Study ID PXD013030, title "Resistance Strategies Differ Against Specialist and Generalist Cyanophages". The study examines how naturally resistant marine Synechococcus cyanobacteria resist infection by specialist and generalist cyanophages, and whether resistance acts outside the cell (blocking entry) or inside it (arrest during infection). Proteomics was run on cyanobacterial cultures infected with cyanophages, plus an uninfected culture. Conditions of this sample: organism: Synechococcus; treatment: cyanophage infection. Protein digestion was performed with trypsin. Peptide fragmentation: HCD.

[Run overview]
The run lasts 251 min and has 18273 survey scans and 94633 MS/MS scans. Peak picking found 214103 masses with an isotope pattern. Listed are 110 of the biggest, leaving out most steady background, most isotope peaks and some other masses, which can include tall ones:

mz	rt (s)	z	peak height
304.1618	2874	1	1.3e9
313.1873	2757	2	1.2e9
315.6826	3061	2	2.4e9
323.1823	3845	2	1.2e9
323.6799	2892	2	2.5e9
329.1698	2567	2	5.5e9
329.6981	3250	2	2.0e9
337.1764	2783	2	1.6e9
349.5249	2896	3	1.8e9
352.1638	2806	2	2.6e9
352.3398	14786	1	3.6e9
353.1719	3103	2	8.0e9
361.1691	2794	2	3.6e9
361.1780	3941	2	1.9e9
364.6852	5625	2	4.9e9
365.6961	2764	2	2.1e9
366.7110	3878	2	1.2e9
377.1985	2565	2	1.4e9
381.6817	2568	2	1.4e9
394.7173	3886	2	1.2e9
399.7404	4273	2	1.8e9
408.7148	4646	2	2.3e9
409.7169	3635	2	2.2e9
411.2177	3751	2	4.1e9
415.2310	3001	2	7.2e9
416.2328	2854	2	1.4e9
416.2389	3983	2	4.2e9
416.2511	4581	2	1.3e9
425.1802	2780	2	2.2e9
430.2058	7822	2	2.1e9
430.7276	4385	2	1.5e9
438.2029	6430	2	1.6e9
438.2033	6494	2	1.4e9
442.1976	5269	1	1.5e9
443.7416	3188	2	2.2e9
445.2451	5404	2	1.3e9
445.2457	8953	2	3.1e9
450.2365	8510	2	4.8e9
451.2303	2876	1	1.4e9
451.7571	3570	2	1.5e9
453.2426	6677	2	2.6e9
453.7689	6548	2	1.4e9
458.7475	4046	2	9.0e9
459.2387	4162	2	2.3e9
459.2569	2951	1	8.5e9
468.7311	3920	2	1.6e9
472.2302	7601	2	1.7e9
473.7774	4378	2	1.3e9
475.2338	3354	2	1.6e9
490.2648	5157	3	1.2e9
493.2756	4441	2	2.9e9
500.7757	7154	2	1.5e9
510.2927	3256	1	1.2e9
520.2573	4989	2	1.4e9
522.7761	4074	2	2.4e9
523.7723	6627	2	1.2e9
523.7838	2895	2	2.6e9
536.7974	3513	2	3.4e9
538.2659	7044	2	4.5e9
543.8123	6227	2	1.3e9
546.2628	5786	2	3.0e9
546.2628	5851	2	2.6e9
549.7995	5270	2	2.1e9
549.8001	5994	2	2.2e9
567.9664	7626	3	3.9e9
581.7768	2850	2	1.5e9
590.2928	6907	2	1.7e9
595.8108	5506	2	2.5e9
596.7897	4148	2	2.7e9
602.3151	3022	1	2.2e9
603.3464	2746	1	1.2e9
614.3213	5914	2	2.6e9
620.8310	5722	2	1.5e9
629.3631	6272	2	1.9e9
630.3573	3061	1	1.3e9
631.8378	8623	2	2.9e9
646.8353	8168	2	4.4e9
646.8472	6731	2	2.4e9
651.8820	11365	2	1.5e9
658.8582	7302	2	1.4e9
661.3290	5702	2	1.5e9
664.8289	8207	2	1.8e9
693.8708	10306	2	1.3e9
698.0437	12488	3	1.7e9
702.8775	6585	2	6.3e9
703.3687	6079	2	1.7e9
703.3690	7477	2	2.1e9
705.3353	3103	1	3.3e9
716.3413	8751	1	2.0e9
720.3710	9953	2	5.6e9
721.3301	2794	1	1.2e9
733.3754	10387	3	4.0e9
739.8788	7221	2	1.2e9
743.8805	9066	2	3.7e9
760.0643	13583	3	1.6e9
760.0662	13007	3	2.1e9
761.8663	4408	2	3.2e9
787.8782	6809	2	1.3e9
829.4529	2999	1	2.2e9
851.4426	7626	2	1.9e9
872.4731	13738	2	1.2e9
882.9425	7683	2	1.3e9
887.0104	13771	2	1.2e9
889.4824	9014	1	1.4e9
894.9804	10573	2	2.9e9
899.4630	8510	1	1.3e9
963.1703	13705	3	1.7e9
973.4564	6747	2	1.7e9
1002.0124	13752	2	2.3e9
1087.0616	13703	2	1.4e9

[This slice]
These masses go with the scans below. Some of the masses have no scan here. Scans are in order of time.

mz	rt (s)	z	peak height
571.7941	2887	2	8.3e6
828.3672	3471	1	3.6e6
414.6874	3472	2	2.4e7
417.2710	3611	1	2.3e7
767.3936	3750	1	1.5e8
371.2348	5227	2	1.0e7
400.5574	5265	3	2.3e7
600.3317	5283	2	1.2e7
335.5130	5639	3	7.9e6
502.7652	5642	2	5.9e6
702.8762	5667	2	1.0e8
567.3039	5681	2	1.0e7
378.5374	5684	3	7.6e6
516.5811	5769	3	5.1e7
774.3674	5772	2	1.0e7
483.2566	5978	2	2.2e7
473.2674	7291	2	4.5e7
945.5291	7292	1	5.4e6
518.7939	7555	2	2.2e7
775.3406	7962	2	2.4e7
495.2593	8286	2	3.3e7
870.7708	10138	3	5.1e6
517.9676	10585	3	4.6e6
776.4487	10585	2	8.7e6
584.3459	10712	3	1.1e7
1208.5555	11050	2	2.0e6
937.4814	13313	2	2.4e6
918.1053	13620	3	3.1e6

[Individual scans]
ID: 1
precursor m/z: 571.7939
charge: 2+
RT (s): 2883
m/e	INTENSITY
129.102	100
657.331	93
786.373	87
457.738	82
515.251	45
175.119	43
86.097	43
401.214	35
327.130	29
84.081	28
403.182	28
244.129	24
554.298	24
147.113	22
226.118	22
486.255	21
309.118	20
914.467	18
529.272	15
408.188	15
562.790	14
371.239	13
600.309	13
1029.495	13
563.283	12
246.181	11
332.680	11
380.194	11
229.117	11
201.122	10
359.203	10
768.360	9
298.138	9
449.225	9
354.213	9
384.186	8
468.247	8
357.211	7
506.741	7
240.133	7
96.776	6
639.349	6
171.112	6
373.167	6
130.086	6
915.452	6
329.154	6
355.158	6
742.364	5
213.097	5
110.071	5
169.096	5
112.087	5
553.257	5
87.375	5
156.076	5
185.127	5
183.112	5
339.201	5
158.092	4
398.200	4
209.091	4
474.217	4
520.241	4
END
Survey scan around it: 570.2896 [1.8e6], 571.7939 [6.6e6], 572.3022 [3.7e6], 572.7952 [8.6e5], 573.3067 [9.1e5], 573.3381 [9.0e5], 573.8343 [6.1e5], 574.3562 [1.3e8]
First choice: no confident match

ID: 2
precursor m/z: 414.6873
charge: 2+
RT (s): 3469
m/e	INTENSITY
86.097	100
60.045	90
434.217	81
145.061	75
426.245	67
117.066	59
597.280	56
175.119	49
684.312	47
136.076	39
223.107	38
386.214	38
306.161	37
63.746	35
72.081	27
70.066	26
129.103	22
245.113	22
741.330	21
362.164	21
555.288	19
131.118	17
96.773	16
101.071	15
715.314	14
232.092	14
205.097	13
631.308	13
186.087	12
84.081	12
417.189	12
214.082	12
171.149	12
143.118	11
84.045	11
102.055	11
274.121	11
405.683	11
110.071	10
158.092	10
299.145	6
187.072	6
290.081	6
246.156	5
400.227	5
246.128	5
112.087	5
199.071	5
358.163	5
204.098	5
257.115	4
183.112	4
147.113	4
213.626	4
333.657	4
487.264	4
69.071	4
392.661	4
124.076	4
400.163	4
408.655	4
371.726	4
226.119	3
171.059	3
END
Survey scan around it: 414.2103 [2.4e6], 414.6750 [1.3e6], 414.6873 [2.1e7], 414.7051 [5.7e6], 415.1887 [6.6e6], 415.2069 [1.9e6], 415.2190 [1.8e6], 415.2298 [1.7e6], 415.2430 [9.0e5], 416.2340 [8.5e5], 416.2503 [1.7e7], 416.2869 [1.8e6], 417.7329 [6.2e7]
First choice: SGSYQMR (confidence 99%)
Fragment ions: 60.045 [a1+], 84.045 [Imm-Q-NH3], 101.071 [Imm-Q], 112.087 [Imm-R-NH3], 117.066 [a2+], 136.076 [Imm-Y], 145.061 [b2+], 158.092 [y1-NH3+], 175.119 [y1+], 204.098 [a3+], 214.082 [b3-H2O+], 232.092 [b3+], 299.145 [y4++], 306.161 [y2+], 333.657 [y5-H2O++], 362.164 [y6-H2O++], 405.683 [precursor-H2O++], 417.189 [y3-NH3+], 434.217 [y3+], 597.280 [y4+], 684.312 [y5+], 741.330 [y6+]

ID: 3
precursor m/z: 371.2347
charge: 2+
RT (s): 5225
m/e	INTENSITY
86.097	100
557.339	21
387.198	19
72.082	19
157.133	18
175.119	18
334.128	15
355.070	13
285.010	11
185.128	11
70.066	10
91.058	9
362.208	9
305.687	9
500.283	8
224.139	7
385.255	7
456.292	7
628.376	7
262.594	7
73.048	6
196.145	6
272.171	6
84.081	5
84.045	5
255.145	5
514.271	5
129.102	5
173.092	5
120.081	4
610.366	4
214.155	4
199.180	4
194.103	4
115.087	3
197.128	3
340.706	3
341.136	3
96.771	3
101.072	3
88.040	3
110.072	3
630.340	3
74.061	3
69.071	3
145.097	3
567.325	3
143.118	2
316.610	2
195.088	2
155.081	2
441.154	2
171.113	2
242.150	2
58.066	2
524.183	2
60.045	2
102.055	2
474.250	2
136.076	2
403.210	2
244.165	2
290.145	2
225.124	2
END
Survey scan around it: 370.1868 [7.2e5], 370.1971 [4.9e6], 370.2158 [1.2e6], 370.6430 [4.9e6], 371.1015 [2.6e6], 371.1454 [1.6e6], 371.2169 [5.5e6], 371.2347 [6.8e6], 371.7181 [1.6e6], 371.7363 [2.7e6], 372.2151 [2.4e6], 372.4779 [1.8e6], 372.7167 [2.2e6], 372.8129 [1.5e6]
First choice: LATALPR (confidence 95%)
Fragment ions: 70.066 [Imm-P], 74.061 [Imm-T], 86.097 [Imm-L/I], 145.097 [int. AT-CO], 155.081 [int. AT-H2O], 157.133 [a2+], 173.092 [int. AT], 175.119 [y1+], 185.128 [b2+], 255.145 [y2-NH3+], 272.171 [y2+], 305.687 [y6-H2O++], 385.255 [y3+], 456.292 [y4+], 557.339 [y5+], 610.366 [y6-H2O+], 628.376 [y6+]

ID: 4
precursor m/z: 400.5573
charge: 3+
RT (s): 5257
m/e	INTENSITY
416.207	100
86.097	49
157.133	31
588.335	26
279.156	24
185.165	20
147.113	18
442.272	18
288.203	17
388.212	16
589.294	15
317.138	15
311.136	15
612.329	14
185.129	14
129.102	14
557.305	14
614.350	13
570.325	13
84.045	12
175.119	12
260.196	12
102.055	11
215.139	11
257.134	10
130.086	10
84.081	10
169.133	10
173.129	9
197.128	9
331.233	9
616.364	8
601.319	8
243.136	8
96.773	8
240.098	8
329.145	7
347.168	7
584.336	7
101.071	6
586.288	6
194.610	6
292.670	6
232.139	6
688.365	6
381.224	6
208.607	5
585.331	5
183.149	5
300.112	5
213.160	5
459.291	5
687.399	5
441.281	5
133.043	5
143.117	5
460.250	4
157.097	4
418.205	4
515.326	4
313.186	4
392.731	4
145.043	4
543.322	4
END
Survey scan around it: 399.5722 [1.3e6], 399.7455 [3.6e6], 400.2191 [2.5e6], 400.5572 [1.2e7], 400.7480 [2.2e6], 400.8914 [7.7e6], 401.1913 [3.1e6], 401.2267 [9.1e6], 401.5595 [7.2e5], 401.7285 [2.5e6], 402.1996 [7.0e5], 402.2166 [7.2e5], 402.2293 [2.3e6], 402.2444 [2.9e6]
First choice: C(cam)RVPVEQALK (confidence 99%)
Fragment ions: 84.045 [Imm-E-H2O], 84.081 [Imm-K-NH3], 86.097 [Imm-L/I], 101.071 [Imm-Q], 102.055 [Imm-E], 129.102 [y1-H2O+], 130.086 [y1-NH3+], 133.043 [a1+], 147.113 [y1+], 157.133 [int. AL-CO], 169.133 [int. VP-CO], 185.129 [int. AL], 197.128 [int. VP], 208.607 [b3++], 257.134 [b4++], 260.196 [y2+], 300.112 [b2-NH3+], 311.136 [int. EQA-H2O], 313.186 [int. QAL], 317.138 [b2+], 329.145 [int. EQA], 331.233 [y3+], 388.212 [a3+], 392.731 [y7++], 416.207 [b3+], 441.281 [y4-H2O+], 459.291 [y4+], 570.325 [y5-H2O+], 584.336 [a5+], 588.335 [y5+], 612.329 [b5+], 687.399 [y6+]

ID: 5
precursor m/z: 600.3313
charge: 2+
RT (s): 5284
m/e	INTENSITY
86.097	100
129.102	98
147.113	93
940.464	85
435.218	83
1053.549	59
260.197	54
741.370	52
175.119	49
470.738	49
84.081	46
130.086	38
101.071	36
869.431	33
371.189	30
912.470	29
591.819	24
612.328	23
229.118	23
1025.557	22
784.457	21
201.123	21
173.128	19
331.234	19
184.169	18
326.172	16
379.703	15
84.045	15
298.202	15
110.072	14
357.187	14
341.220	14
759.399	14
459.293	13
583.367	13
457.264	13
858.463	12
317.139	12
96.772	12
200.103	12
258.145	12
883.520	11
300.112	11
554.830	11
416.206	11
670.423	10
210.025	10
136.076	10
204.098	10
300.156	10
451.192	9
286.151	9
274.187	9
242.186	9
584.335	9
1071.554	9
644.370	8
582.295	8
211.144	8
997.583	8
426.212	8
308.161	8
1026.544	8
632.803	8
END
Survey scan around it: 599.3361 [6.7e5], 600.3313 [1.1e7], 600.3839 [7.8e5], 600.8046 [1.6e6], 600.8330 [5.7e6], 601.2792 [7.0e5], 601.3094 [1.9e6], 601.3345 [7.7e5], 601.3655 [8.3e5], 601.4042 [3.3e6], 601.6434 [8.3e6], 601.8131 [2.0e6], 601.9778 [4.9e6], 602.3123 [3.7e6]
The same neutral mass as scan 4, in a different charge state and at about the same time. Shared peaks include scan 4's b2+, b3+, b5+, y1+, y2+, y3+ and y4+.
First choice: C(cam)RVPVEQALK (confidence 99%)
Fragment ions: 84.045 [Imm-E-H2O], 84.081 [Imm-K-NH3], 86.097 [Imm-L/I], 101.071 [Imm-Q], 129.102 [y1-H2O+], 130.086 [y1-NH3+], 147.113 [y1+], 200.103 [int. QA], 201.123 [int. VE-CO], 229.118 [int. VE], 242.186 [y2-H2O+], 260.197 [y2+], 300.112 [b2-NH3+], 308.161 [int. PVE-H2O], 317.139 [b2+], 326.172 [int. PVE], 331.234 [y3+], 371.189 [b6++], 416.206 [b3+], 426.212 [b7-H2O++], 435.218 [b7++], 459.293 [y4+], 470.738 [b8++], 584.335 [a5+], 591.819 [precursor-NH3++], 612.328 [b5+], 741.370 [b6+], 784.457 [y7+], 869.431 [b7+], 883.520 [y8+], 912.470 [a8+], 940.464 [b8+], 1025.557 [a9+], 1053.549 [b9+]

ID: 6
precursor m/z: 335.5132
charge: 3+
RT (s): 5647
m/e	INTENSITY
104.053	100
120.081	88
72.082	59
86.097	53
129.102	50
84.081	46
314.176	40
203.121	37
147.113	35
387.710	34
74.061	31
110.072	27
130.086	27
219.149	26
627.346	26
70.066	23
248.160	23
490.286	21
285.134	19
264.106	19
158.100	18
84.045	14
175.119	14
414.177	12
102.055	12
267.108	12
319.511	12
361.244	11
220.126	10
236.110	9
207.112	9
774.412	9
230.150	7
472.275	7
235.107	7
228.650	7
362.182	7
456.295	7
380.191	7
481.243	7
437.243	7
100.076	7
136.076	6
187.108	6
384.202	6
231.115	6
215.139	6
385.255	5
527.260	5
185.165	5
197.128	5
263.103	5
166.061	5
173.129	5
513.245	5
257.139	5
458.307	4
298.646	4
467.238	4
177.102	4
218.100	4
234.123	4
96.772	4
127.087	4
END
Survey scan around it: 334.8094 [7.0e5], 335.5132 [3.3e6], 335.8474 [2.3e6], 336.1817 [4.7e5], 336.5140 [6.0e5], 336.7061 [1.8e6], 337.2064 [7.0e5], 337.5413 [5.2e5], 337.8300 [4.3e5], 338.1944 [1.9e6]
First choice: MVFHEITK (confidence 99%)
Fragment ions: 72.082 [Imm-V], 74.061 [y1++], 84.045 [Imm-E-H2O], 84.081 [Imm-K-NH3], 86.097 [Imm-L/I], 102.055 [Imm-E], 104.053 [Imm-M], 110.072 [Imm-H], 120.081 [Imm-F], 129.102 [y1-H2O+], 130.086 [y1-NH3+], 147.113 [y1+], 197.128 [int. IT-H2O], 203.121 [a2+], 215.139 [int. IT], 230.150 [y2-H2O+], 231.115 [b2+], 248.160 [y2+], 257.139 [int. FH-CO], 267.108 [int. HE], 285.134 [int. FH], 314.176 [y5++], 361.244 [y3+], 362.182 [int. HEI-H2O], 380.191 [int. HEI], 384.202 [int. VFH], 387.710 [y6++], 414.177 [int. FHE], 437.243 [y7++], 472.275 [y4-H2O+], 481.243 [int. HEIT], 490.286 [y4+], 513.245 [int. VFHE], 527.260 [int. FHEI], 627.346 [y5+], 774.412 [y6+]

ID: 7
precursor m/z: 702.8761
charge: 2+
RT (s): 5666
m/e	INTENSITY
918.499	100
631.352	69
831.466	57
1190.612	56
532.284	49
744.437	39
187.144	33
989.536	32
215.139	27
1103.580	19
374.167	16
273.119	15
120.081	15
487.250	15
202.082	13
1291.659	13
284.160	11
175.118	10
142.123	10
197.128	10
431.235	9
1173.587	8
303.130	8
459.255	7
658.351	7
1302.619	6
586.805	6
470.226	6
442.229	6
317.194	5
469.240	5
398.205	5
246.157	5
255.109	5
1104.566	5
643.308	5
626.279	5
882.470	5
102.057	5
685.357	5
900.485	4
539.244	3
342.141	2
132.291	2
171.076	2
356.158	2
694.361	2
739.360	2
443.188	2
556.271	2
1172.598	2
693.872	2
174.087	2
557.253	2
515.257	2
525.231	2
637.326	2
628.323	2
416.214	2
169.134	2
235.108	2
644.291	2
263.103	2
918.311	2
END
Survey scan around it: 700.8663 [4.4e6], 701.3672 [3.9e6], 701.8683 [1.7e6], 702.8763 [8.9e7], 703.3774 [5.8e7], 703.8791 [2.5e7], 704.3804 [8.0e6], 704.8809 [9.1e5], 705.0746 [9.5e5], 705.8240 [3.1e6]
First choice: unassigned

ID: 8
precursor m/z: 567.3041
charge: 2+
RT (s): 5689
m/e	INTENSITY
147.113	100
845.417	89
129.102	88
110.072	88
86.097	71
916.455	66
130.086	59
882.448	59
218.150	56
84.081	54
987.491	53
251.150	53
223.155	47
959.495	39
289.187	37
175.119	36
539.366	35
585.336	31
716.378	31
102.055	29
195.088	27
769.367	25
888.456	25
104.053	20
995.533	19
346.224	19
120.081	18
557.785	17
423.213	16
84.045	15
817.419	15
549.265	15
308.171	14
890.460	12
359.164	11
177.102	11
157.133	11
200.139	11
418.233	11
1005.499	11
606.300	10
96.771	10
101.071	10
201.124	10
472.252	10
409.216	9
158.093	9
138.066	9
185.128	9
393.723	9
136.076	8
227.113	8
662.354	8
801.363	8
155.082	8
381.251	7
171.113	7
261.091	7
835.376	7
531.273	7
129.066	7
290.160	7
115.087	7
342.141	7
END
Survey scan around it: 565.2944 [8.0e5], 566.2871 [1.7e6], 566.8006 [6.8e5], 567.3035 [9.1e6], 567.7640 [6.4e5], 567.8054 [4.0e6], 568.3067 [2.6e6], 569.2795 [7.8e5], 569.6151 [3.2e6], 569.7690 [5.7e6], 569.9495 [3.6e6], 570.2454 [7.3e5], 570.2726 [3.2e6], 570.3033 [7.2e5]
First choice: SRDILMEAAK (confidence 99%)
Fragment ions: 84.045 [Imm-E-H2O], 84.081 [Imm-K-NH3], 86.097 [Imm-L/I], 102.055 [Imm-E], 104.053 [Imm-M], 129.102 [y1-H2O+], 130.086 [y1-NH3+], 147.113 [y1+], 200.139 [y2-H2O+], 201.124 [y2-NH3+], 218.150 [y2+], 227.113 [b2-NH3+], 261.091 [int. ME], 289.187 [y3+], 342.141 [b3-NH3+], 359.164 [b3+], 418.233 [y4+], 423.213 [b7++], 472.252 [b4+], 549.265 [y5+], 585.336 [b5+], 662.354 [y6+], 716.378 [b6+], 817.419 [a7+], 845.417 [b7+], 888.456 [a8+], 890.460 [y8+], 916.455 [b8+], 959.495 [a9+], 987.491 [b9+]

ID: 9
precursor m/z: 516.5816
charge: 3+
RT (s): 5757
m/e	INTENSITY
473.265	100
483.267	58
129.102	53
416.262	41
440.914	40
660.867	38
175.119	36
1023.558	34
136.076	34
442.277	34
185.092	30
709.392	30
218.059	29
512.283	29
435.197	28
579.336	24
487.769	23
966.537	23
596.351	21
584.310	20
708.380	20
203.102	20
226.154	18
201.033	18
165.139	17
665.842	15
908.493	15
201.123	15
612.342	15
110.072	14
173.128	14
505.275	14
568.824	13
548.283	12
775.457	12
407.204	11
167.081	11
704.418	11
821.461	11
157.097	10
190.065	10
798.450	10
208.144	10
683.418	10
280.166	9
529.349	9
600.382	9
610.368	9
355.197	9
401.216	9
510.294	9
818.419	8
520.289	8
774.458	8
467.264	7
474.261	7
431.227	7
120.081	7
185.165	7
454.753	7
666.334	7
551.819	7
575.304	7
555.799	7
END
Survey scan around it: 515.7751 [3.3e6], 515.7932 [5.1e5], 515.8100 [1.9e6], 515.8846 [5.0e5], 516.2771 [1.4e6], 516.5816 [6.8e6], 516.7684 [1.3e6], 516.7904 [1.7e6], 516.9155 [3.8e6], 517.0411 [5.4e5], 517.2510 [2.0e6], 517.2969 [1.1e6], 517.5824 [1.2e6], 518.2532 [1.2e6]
First choice: GC(cam)YGTTSLEHPAVR (confidence 50%); else GC(cam)YGTTSIEHPAVR (confidence 50%)
Fragment ions (best match): 110.072 [Imm-H], 136.076 [Imm-Y], 175.119 [y1+], 190.065 [a2+], 218.059 [b2+], 435.197 [int. EHPA], 442.277 [y4+], 454.753 [y8++], 505.275 [y9++], 555.799 [y10++], 575.304 [y11-H2O++], 579.336 [y5+], 584.310 [y11++], 665.842 [y12++], 708.380 [y6+], 821.461 [y7+], 908.493 [y8+]

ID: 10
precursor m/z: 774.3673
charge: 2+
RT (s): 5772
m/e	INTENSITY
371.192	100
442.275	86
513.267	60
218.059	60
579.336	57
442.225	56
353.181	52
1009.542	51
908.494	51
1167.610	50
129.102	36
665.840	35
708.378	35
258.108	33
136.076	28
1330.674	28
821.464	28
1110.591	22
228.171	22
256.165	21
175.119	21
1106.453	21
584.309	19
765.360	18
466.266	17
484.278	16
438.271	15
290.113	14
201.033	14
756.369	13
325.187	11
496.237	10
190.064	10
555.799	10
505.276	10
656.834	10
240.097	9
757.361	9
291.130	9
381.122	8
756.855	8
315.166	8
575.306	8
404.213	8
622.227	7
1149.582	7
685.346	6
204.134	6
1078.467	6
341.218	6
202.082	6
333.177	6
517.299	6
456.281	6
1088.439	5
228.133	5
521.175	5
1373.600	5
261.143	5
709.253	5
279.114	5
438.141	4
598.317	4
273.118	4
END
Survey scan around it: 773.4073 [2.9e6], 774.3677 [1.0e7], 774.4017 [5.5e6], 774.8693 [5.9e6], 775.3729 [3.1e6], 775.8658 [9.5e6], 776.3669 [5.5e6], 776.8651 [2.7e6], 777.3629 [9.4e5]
First choice: GC(cam)YGTTSLEHPAVR (confidence 50%); else GC(cam)YGTTSIEHPAVR (confidence 50%)
Fragment ions (best match): 136.076 [Imm-Y], 175.119 [y1+], 190.064 [a2+], 218.059 [b2+], 381.122 [b3+], 438.141 [b4+], 442.275 [y4+], 505.276 [y9++], 521.175 [b5-H2O+], 555.799 [y10++], 575.306 [y11-H2O++], 579.336 [y5+], 584.309 [y11++], 622.227 [b6-H2O+], 656.834 [y12-H2O++], 665.840 [y12++], 708.378 [y6+], 709.253 [b7-H2O+], 765.360 [precursor-H2O++], 821.464 [y7+], 908.494 [y8+], 1009.542 [y9+], 1078.467 [a10+], 1088.439 [b10-H2O+], 1106.453 [b10+], 1110.591 [y10+], 1167.610 [y11+], 1330.674 [y12+]

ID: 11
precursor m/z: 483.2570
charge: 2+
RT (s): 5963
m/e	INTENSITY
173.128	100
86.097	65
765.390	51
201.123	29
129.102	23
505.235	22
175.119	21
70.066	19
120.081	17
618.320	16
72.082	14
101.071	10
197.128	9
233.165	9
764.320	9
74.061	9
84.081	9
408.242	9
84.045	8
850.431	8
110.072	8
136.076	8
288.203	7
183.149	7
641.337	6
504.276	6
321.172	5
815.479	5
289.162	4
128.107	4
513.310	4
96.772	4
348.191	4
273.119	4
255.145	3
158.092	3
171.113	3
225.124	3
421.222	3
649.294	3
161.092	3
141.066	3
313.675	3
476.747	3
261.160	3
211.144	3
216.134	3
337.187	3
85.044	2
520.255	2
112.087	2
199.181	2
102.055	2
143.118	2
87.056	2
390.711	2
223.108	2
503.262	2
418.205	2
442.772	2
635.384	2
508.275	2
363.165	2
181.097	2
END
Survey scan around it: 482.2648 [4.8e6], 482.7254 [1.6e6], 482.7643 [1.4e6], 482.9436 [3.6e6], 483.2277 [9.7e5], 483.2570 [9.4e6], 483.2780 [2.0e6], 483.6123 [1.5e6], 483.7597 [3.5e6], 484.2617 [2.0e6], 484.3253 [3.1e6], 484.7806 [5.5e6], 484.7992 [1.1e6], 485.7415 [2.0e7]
First choice: TVFLSQDR (confidence 95%)
Fragment ions: 72.082 [Imm-V], 74.061 [a1+], 84.045 [Imm-Q-NH3], 86.097 [Imm-L/I], 101.071 [Imm-Q], 112.087 [Imm-R-NH3], 120.081 [Imm-F], 158.092 [y1-NH3+], 173.128 [a2+], 175.119 [y1+], 201.123 [b2+], 233.165 [int. FL-CO], 261.160 [int. FL], 273.119 [y2-NH3+], 348.191 [b3+], 418.205 [y3+], 505.235 [y4+], 618.320 [y5+], 765.390 [y6+]

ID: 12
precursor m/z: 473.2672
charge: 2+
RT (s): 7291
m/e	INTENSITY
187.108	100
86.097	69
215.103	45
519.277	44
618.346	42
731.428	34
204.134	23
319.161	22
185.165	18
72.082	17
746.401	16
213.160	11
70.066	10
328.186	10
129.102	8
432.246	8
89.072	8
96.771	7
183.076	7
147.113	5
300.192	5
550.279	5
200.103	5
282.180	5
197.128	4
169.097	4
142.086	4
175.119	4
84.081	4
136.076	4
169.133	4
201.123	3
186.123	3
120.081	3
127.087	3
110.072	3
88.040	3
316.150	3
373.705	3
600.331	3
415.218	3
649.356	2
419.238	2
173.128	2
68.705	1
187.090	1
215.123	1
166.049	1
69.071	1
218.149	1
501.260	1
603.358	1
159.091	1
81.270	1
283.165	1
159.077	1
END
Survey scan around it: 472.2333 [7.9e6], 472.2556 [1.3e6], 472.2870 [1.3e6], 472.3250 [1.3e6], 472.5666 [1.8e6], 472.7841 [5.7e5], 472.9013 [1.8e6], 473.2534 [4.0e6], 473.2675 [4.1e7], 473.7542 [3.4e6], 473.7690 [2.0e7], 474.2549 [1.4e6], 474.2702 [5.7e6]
First choice: DVIVSIDGK (confidence 99%)
Fragment ions: 72.082 [Imm-V], 84.081 [Imm-K-NH3], 86.097 [Imm-L/I], 88.040 [a1+], 129.102 [y1-H2O+], 147.113 [y1+], 173.128 [int. SI-CO], 185.165 [int. VI-CO], 186.123 [y2-H2O+], 187.108 [a2+], 201.123 [int. SI], 204.134 [y2+], 213.160 [int. VI], 215.103 [b2+], 300.192 [a3+], 316.150 [int. SID], 319.161 [y3+], 328.186 [b3+], 415.218 [y4-NH3+], 432.246 [y4+], 519.277 [y5+], 600.331 [y6-H2O+], 618.346 [y6+], 731.428 [y7+]

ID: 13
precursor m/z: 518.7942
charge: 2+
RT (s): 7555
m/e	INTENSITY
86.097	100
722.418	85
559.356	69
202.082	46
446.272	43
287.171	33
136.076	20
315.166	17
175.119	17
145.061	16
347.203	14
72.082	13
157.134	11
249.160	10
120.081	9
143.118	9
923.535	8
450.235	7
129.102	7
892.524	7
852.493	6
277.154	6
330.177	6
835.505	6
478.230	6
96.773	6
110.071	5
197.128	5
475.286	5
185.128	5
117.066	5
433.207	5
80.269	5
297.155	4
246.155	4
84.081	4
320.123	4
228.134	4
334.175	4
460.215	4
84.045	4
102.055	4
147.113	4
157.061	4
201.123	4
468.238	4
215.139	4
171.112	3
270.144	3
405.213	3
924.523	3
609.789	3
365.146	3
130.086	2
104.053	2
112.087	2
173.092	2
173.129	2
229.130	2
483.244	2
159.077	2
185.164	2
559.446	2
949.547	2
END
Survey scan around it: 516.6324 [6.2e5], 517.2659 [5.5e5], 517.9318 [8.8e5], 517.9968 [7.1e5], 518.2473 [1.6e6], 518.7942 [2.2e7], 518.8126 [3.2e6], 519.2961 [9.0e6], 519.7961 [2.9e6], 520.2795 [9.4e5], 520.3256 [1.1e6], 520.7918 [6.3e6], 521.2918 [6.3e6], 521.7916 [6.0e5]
First choice: SGGLYIVTAR (confidence 99%)
Fragment ions: 72.082 [Imm-V], 86.097 [Imm-L/I], 112.087 [Imm-R-NH3], 117.066 [a2+], 136.076 [Imm-Y], 143.118 [int. GL-CO], 145.061 [b2+], 171.112 [int. GL], 173.092 [int. TA], 173.129 [int. VT-CO], 175.119 [y1+], 201.123 [int. VT], 202.082 [b3+], 228.134 [int. GGL], 229.130 [y2-NH3+], 246.155 [y2+], 249.160 [int. LY-CO], 277.154 [int. LY], 287.171 [a4+], 297.155 [b4-H2O+], 315.166 [b4+], 330.177 [y3-NH3+], 334.175 [int. GLY], 347.203 [y3+], 446.272 [y4+], 450.235 [a5+], 460.215 [b5-H2O+], 478.230 [b5+], 559.356 [y5+], 722.418 [y6+], 835.505 [y7+], 892.524 [y8+], 949.547 [y9+]

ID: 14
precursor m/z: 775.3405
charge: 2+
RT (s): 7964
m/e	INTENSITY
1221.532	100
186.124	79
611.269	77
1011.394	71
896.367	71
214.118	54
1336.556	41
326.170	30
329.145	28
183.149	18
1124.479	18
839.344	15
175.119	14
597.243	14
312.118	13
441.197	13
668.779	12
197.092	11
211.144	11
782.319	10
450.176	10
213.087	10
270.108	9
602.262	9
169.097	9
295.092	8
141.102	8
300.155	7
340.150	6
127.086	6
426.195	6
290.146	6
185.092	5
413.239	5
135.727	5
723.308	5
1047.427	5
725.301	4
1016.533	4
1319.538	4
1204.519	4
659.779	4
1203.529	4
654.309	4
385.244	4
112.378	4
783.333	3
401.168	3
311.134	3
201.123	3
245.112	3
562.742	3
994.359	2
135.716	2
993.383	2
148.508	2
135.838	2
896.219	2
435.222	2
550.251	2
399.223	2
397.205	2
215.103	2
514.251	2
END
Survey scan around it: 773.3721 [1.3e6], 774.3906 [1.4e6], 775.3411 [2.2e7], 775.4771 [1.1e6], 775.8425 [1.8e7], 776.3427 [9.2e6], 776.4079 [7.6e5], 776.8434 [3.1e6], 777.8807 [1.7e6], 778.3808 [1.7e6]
First choice: NVDPLDGGGQFC(cam)DR (confidence 99%)
Fragment ions: 175.119 [y1+], 183.149 [int. PL-CO], 185.092 [int. DP-CO], 186.124 [a2+], 197.092 [b2-NH3+], 211.144 [int. PL], 213.087 [int. DP], 214.118 [b2+], 215.103 [int. VD], 290.146 [y2+], 311.134 [b3-H2O+], 312.118 [b3-NH3+], 326.170 [int. DPL], 329.145 [b3+], 426.195 [b4+], 441.197 [int. DPLD], 450.176 [y3+], 562.742 [y10++], 597.243 [y4+], 602.262 [y11-H2O++], 611.269 [y11++], 654.309 [b6+], 659.779 [y12-H2O++], 668.779 [y12++], 725.301 [y5+], 782.319 [y6+], 839.344 [y7+], 896.367 [y8+], 993.383 [y9-H2O+], 994.359 [y9-NH3+], 1011.394 [y9+], 1124.479 [y10+], 1203.529 [y11-H2O+], 1221.532 [y11+], 1319.538 [y12-NH3+], 1336.556 [y12+]

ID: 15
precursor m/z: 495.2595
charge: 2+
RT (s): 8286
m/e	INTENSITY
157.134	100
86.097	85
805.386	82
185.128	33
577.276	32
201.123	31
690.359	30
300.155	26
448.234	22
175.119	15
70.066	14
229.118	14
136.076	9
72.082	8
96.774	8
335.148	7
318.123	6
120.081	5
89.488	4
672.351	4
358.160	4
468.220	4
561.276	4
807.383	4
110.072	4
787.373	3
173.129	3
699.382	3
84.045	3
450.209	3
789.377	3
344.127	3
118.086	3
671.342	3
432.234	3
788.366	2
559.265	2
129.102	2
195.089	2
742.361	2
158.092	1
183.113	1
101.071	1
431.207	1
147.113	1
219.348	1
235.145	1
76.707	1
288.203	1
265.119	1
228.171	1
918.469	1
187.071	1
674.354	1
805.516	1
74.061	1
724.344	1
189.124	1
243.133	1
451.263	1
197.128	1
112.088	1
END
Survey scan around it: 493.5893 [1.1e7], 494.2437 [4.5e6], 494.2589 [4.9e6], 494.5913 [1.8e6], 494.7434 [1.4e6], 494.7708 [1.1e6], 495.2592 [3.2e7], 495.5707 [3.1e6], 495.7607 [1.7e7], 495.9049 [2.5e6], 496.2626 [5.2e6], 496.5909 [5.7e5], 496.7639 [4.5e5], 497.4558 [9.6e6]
First choice: AIDLELC(cam)R (confidence 99%)
Fragment ions: 84.045 [Imm-E-H2O], 86.097 [Imm-L/I], 112.088 [Imm-R-NH3], 157.134 [a2+], 158.092 [y1-NH3+], 175.119 [y1+], 185.128 [b2+], 201.123 [int. ID-CO], 229.118 [int. ID], 243.133 [int. LE], 300.155 [b3+], 318.123 [y2-NH3+], 335.148 [y2+], 358.160 [int. DLE], 431.207 [y3-NH3+], 448.234 [y3+], 559.265 [y4-H2O+], 577.276 [y4+], 672.351 [y5-H2O+], 690.359 [y5+], 787.373 [y6-H2O+], 788.366 [y6-NH3+], 805.386 [y6+], 918.469 [y7+]

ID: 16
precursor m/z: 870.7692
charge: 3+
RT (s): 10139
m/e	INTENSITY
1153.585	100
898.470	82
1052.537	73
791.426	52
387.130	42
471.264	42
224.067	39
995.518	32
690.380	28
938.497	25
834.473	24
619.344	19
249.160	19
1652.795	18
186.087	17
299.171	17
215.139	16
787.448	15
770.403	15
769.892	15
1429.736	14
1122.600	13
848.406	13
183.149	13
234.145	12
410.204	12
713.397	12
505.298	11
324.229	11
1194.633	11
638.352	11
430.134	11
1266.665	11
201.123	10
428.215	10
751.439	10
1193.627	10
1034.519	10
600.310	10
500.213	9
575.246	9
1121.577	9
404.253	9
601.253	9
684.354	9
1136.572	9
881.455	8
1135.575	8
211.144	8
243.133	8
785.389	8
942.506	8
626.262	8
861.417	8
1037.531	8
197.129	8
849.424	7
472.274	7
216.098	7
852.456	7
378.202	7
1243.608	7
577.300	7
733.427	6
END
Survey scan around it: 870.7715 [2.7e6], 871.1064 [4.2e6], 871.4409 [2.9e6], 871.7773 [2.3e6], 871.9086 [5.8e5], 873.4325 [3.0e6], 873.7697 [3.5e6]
First choice: no peptide assigned

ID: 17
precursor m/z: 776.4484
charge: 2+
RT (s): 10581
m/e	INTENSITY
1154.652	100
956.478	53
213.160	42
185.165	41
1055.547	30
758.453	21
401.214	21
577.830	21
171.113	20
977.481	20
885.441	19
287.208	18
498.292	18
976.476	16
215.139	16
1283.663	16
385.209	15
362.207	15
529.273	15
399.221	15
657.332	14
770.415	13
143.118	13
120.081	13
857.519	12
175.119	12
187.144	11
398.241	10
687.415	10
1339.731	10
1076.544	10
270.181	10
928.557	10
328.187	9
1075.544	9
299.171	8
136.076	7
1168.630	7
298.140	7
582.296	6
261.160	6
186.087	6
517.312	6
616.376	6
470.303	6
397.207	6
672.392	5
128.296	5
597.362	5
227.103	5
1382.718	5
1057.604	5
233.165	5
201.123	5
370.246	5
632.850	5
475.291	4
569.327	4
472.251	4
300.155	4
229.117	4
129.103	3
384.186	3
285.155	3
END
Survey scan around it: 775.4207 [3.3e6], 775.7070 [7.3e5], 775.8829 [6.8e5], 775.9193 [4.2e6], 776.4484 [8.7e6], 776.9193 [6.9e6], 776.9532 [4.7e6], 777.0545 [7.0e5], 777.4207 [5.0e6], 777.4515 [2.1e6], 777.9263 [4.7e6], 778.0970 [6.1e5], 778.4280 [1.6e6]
First choice: VIGQPEAVAAVAASIR (confidence 99%)
Fragment ions: 175.119 [y1+], 185.165 [a2+], 213.160 [b2+], 270.181 [b3+], 298.140 [int. PEA], 299.171 [int. IGQ], 300.155 [int. EAV], 370.246 [a4+], 397.207 [int. PEAV], 398.241 [b4+], 517.312 [y5+], 577.830 [y12++], 616.376 [y6+], 632.850 [y13-H2O++], 687.415 [y7+], 758.453 [y8+], 857.519 [y9+], 928.557 [y10+], 1057.604 [y11+], 1154.652 [y12+], 1339.731 [y14+]
Further peaks fit a co-eluting peptide: TLFLVGSC(cam)PSEVIK (2+), giving 215.139 [b2+], 362.207 [b3+], 475.291 [b4+], 672.392 [y6+], 976.476 [y9+], 1075.544 [y10+]

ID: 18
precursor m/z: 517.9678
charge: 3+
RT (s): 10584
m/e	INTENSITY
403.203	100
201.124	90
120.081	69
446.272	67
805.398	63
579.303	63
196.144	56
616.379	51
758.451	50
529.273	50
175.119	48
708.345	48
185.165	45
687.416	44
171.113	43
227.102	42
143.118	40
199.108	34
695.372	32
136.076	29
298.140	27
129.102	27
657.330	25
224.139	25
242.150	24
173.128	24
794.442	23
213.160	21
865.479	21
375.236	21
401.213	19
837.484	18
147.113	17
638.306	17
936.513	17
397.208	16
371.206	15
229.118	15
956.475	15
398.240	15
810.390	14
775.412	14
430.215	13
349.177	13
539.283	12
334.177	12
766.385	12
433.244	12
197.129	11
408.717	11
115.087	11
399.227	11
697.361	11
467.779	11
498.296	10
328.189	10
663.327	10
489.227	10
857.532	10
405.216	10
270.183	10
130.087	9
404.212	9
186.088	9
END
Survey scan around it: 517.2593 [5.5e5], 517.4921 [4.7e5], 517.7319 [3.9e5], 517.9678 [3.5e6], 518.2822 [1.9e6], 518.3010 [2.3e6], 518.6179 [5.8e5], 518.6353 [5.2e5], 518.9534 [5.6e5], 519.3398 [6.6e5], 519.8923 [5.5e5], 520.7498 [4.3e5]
The same neutral mass as scan 17, in a different charge state and at about the same time. Recurring here: that scan's b2+, b3+, b4+, y1+, y6+, y7+ and y8+.
First choice: VIGQPEAVAAVAASIR (confidence 99%)
Fragment ions: 175.119 [y1+], 185.165 [a2+], 213.160 [b2+], 242.150 [int. AVA], 270.183 [b3+], 298.140 [int. PEA], 375.236 [y3+], 397.208 [int. PEAV], 398.240 [b4+], 446.272 [y4+], 539.283 [int. PEAVAA], 616.379 [y6+], 687.416 [y7+], 695.372 [b7+], 758.451 [y8+], 794.442 [b8+], 837.484 [a9+], 865.479 [b9+], 936.513 [b10+]

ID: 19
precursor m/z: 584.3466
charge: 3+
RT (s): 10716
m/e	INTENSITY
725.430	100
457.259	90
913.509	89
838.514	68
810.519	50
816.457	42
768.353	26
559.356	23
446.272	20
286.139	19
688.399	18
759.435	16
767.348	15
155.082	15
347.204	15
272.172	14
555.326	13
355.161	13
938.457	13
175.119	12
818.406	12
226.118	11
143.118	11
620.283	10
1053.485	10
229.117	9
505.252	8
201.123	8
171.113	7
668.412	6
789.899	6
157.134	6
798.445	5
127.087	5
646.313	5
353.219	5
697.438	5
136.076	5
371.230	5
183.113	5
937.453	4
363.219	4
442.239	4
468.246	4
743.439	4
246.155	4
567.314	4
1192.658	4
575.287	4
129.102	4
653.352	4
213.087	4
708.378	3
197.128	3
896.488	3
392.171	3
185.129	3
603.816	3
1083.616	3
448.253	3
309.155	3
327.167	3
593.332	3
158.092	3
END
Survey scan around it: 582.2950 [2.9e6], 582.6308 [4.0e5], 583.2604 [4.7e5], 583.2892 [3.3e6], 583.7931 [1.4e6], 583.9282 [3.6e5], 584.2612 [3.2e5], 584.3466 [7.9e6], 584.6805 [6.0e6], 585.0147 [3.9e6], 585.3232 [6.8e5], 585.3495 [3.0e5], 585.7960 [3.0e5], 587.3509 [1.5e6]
First choice: RVGELLGLPGAELISAR (confidence 99%)
Fragment ions: 127.087 [int. PG-CO], 143.118 [int. LG-CO], 155.082 [int. PG], 158.092 [y1-NH3+], 171.113 [int. LG], 175.119 [y1+], 183.113 [int. IS-H2O], 201.123 [int. IS], 226.118 [int. PGA], 246.155 [y2+], 286.139 [int. VGE], 355.161 [int. PGAE], 363.219 [b7++], 442.239 [b4+], 446.272 [y4+], 448.253 [y9-H2O++], 457.259 [y9++], 468.246 [int. PGAEL], 555.326 [b5+], 559.356 [y5+], 668.412 [b6+], 688.399 [y6+], 697.438 [a7+], 725.430 [b7+], 759.435 [y7+], 798.445 [y8-H2O+], 810.519 [a8+], 816.457 [y8+], 838.514 [b8+], 896.488 [y9-NH3+], 913.509 [y9+], 1083.616 [y11+], 1192.658 [b12+]

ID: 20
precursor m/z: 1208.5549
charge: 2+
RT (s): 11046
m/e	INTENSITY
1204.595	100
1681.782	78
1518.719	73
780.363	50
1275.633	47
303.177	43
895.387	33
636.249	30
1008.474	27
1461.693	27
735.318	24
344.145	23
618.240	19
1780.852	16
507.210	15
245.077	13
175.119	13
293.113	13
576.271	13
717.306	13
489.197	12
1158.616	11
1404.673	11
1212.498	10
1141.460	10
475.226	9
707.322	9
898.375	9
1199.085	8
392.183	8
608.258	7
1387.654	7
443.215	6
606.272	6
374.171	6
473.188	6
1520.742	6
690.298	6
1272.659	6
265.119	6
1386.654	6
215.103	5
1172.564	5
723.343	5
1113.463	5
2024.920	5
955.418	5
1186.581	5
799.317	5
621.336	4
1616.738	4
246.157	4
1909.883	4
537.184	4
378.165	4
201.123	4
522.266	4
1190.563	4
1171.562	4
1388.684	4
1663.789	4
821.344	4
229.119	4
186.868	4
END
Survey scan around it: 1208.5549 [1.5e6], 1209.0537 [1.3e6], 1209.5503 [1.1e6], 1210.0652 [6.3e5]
First choice: no confident match

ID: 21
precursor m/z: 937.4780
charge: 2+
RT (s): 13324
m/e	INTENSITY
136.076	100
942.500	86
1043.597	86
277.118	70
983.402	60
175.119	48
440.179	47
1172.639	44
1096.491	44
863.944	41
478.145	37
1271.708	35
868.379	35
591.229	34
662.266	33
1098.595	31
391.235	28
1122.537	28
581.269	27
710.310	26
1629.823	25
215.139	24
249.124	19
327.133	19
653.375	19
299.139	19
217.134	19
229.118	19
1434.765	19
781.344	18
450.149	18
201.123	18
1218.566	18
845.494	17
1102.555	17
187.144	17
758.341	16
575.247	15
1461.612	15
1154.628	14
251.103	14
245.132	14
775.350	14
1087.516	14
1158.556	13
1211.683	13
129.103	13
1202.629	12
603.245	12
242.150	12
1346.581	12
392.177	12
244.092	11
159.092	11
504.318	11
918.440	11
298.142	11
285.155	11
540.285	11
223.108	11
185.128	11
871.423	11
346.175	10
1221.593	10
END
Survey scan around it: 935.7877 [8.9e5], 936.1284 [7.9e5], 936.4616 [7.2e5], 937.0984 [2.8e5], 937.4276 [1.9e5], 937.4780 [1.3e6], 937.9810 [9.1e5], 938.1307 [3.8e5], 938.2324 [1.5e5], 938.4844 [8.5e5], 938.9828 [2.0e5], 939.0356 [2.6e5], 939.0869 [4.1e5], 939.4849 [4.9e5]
First choice: FEYYVEPTPIMLPFK (confidence 99%)
Fragment ions: 129.103 [y1-H2O+], 136.076 [Imm-Y], 249.124 [a2+], 277.118 [b2+], 391.235 [y3+], 440.179 [b3+], 504.318 [y4+], 540.285 [int. PTPIM], 575.247 [a4+], 603.245 [b4+], 845.494 [y7+], 863.944 [y14++], 1043.597 [y9+], 1154.628 [y10-H2O+], 1172.639 [y10+], 1221.593 [b10-H2O+], 1271.708 [y11+], 1434.765 [y12+]

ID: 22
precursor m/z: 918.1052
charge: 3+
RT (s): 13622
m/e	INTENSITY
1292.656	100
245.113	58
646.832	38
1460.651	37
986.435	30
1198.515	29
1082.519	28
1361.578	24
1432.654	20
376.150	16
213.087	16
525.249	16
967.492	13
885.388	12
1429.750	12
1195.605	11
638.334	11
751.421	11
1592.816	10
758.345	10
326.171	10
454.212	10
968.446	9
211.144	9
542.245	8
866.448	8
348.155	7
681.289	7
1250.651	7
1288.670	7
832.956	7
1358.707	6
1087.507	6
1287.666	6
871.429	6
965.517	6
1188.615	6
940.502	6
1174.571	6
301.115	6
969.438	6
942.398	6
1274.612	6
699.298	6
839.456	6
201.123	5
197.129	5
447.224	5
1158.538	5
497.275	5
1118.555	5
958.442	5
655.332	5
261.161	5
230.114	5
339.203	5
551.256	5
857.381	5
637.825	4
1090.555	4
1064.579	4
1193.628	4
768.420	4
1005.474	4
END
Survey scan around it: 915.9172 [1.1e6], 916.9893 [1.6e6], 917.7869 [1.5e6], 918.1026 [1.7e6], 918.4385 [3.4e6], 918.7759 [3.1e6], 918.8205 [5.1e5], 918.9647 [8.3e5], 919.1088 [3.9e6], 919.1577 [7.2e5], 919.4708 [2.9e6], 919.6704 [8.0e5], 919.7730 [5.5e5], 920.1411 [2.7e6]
First choice: YRDTYWTPDYVPLDTDLLAC(cam)FK (confidence 99%)
Fragment ions: 197.129 [int. VP], 211.144 [int. PL], 213.087 [int. PD], 326.171 [int. PLD], 376.150 [int. PDY], 454.212 [y3+], 525.249 [y4+], 542.245 [b8++], 637.825 [y11-H2O++], 638.334 [y5+], 646.832 [y11++], 655.332 [int. PLDTDL], 681.289 [b10++], 751.421 [y6+], 866.448 [y7+], 885.388 [b6+], 958.442 [a7+], 967.492 [y8+], 986.435 [b7+], 1082.519 [y9+], 1195.605 [y10+], 1198.515 [b9+], 1292.656 [y11+], 1361.578 [b10+], 1432.654 [a11+], 1460.651 [b11+]

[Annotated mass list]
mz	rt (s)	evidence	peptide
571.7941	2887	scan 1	unknown
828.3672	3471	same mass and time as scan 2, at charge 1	SGSYQMR
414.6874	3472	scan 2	SGSYQMR
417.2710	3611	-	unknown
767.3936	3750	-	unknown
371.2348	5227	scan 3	LATALPR
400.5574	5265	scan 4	C(cam)RVPVEQALK
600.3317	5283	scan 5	C(cam)RVPVEQALK
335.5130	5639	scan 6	MVFHEITK
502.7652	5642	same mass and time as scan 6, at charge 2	MVFHEITK
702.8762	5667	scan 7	unknown
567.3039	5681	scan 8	SRDILMEAAK
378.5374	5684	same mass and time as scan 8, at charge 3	SRDILMEAAK
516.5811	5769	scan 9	GC(cam)YGTTSLEHPAVR (I or L uncertain)
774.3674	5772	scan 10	GC(cam)YGTTSLEHPAVR (I or L uncertain)
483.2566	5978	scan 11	TVFLSQDR
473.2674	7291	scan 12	DVIVSIDGK
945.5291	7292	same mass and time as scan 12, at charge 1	DVIVSIDGK
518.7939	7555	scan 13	SGGLYIVTAR
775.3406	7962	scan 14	NVDPLDGGGQFC(cam)DR
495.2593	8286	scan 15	AIDLELC(cam)R
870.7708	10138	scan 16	unknown
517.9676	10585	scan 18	VIGQPEAVAAVAASIR
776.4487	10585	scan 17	VIGQPEAVAAVAASIR
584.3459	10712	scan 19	RVGELLGLPGAELISAR
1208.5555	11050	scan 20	unknown
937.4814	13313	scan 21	FEYYVEPTPIMLPFK
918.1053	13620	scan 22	YRDTYWTPDYVPLDTDLLAC(cam)FK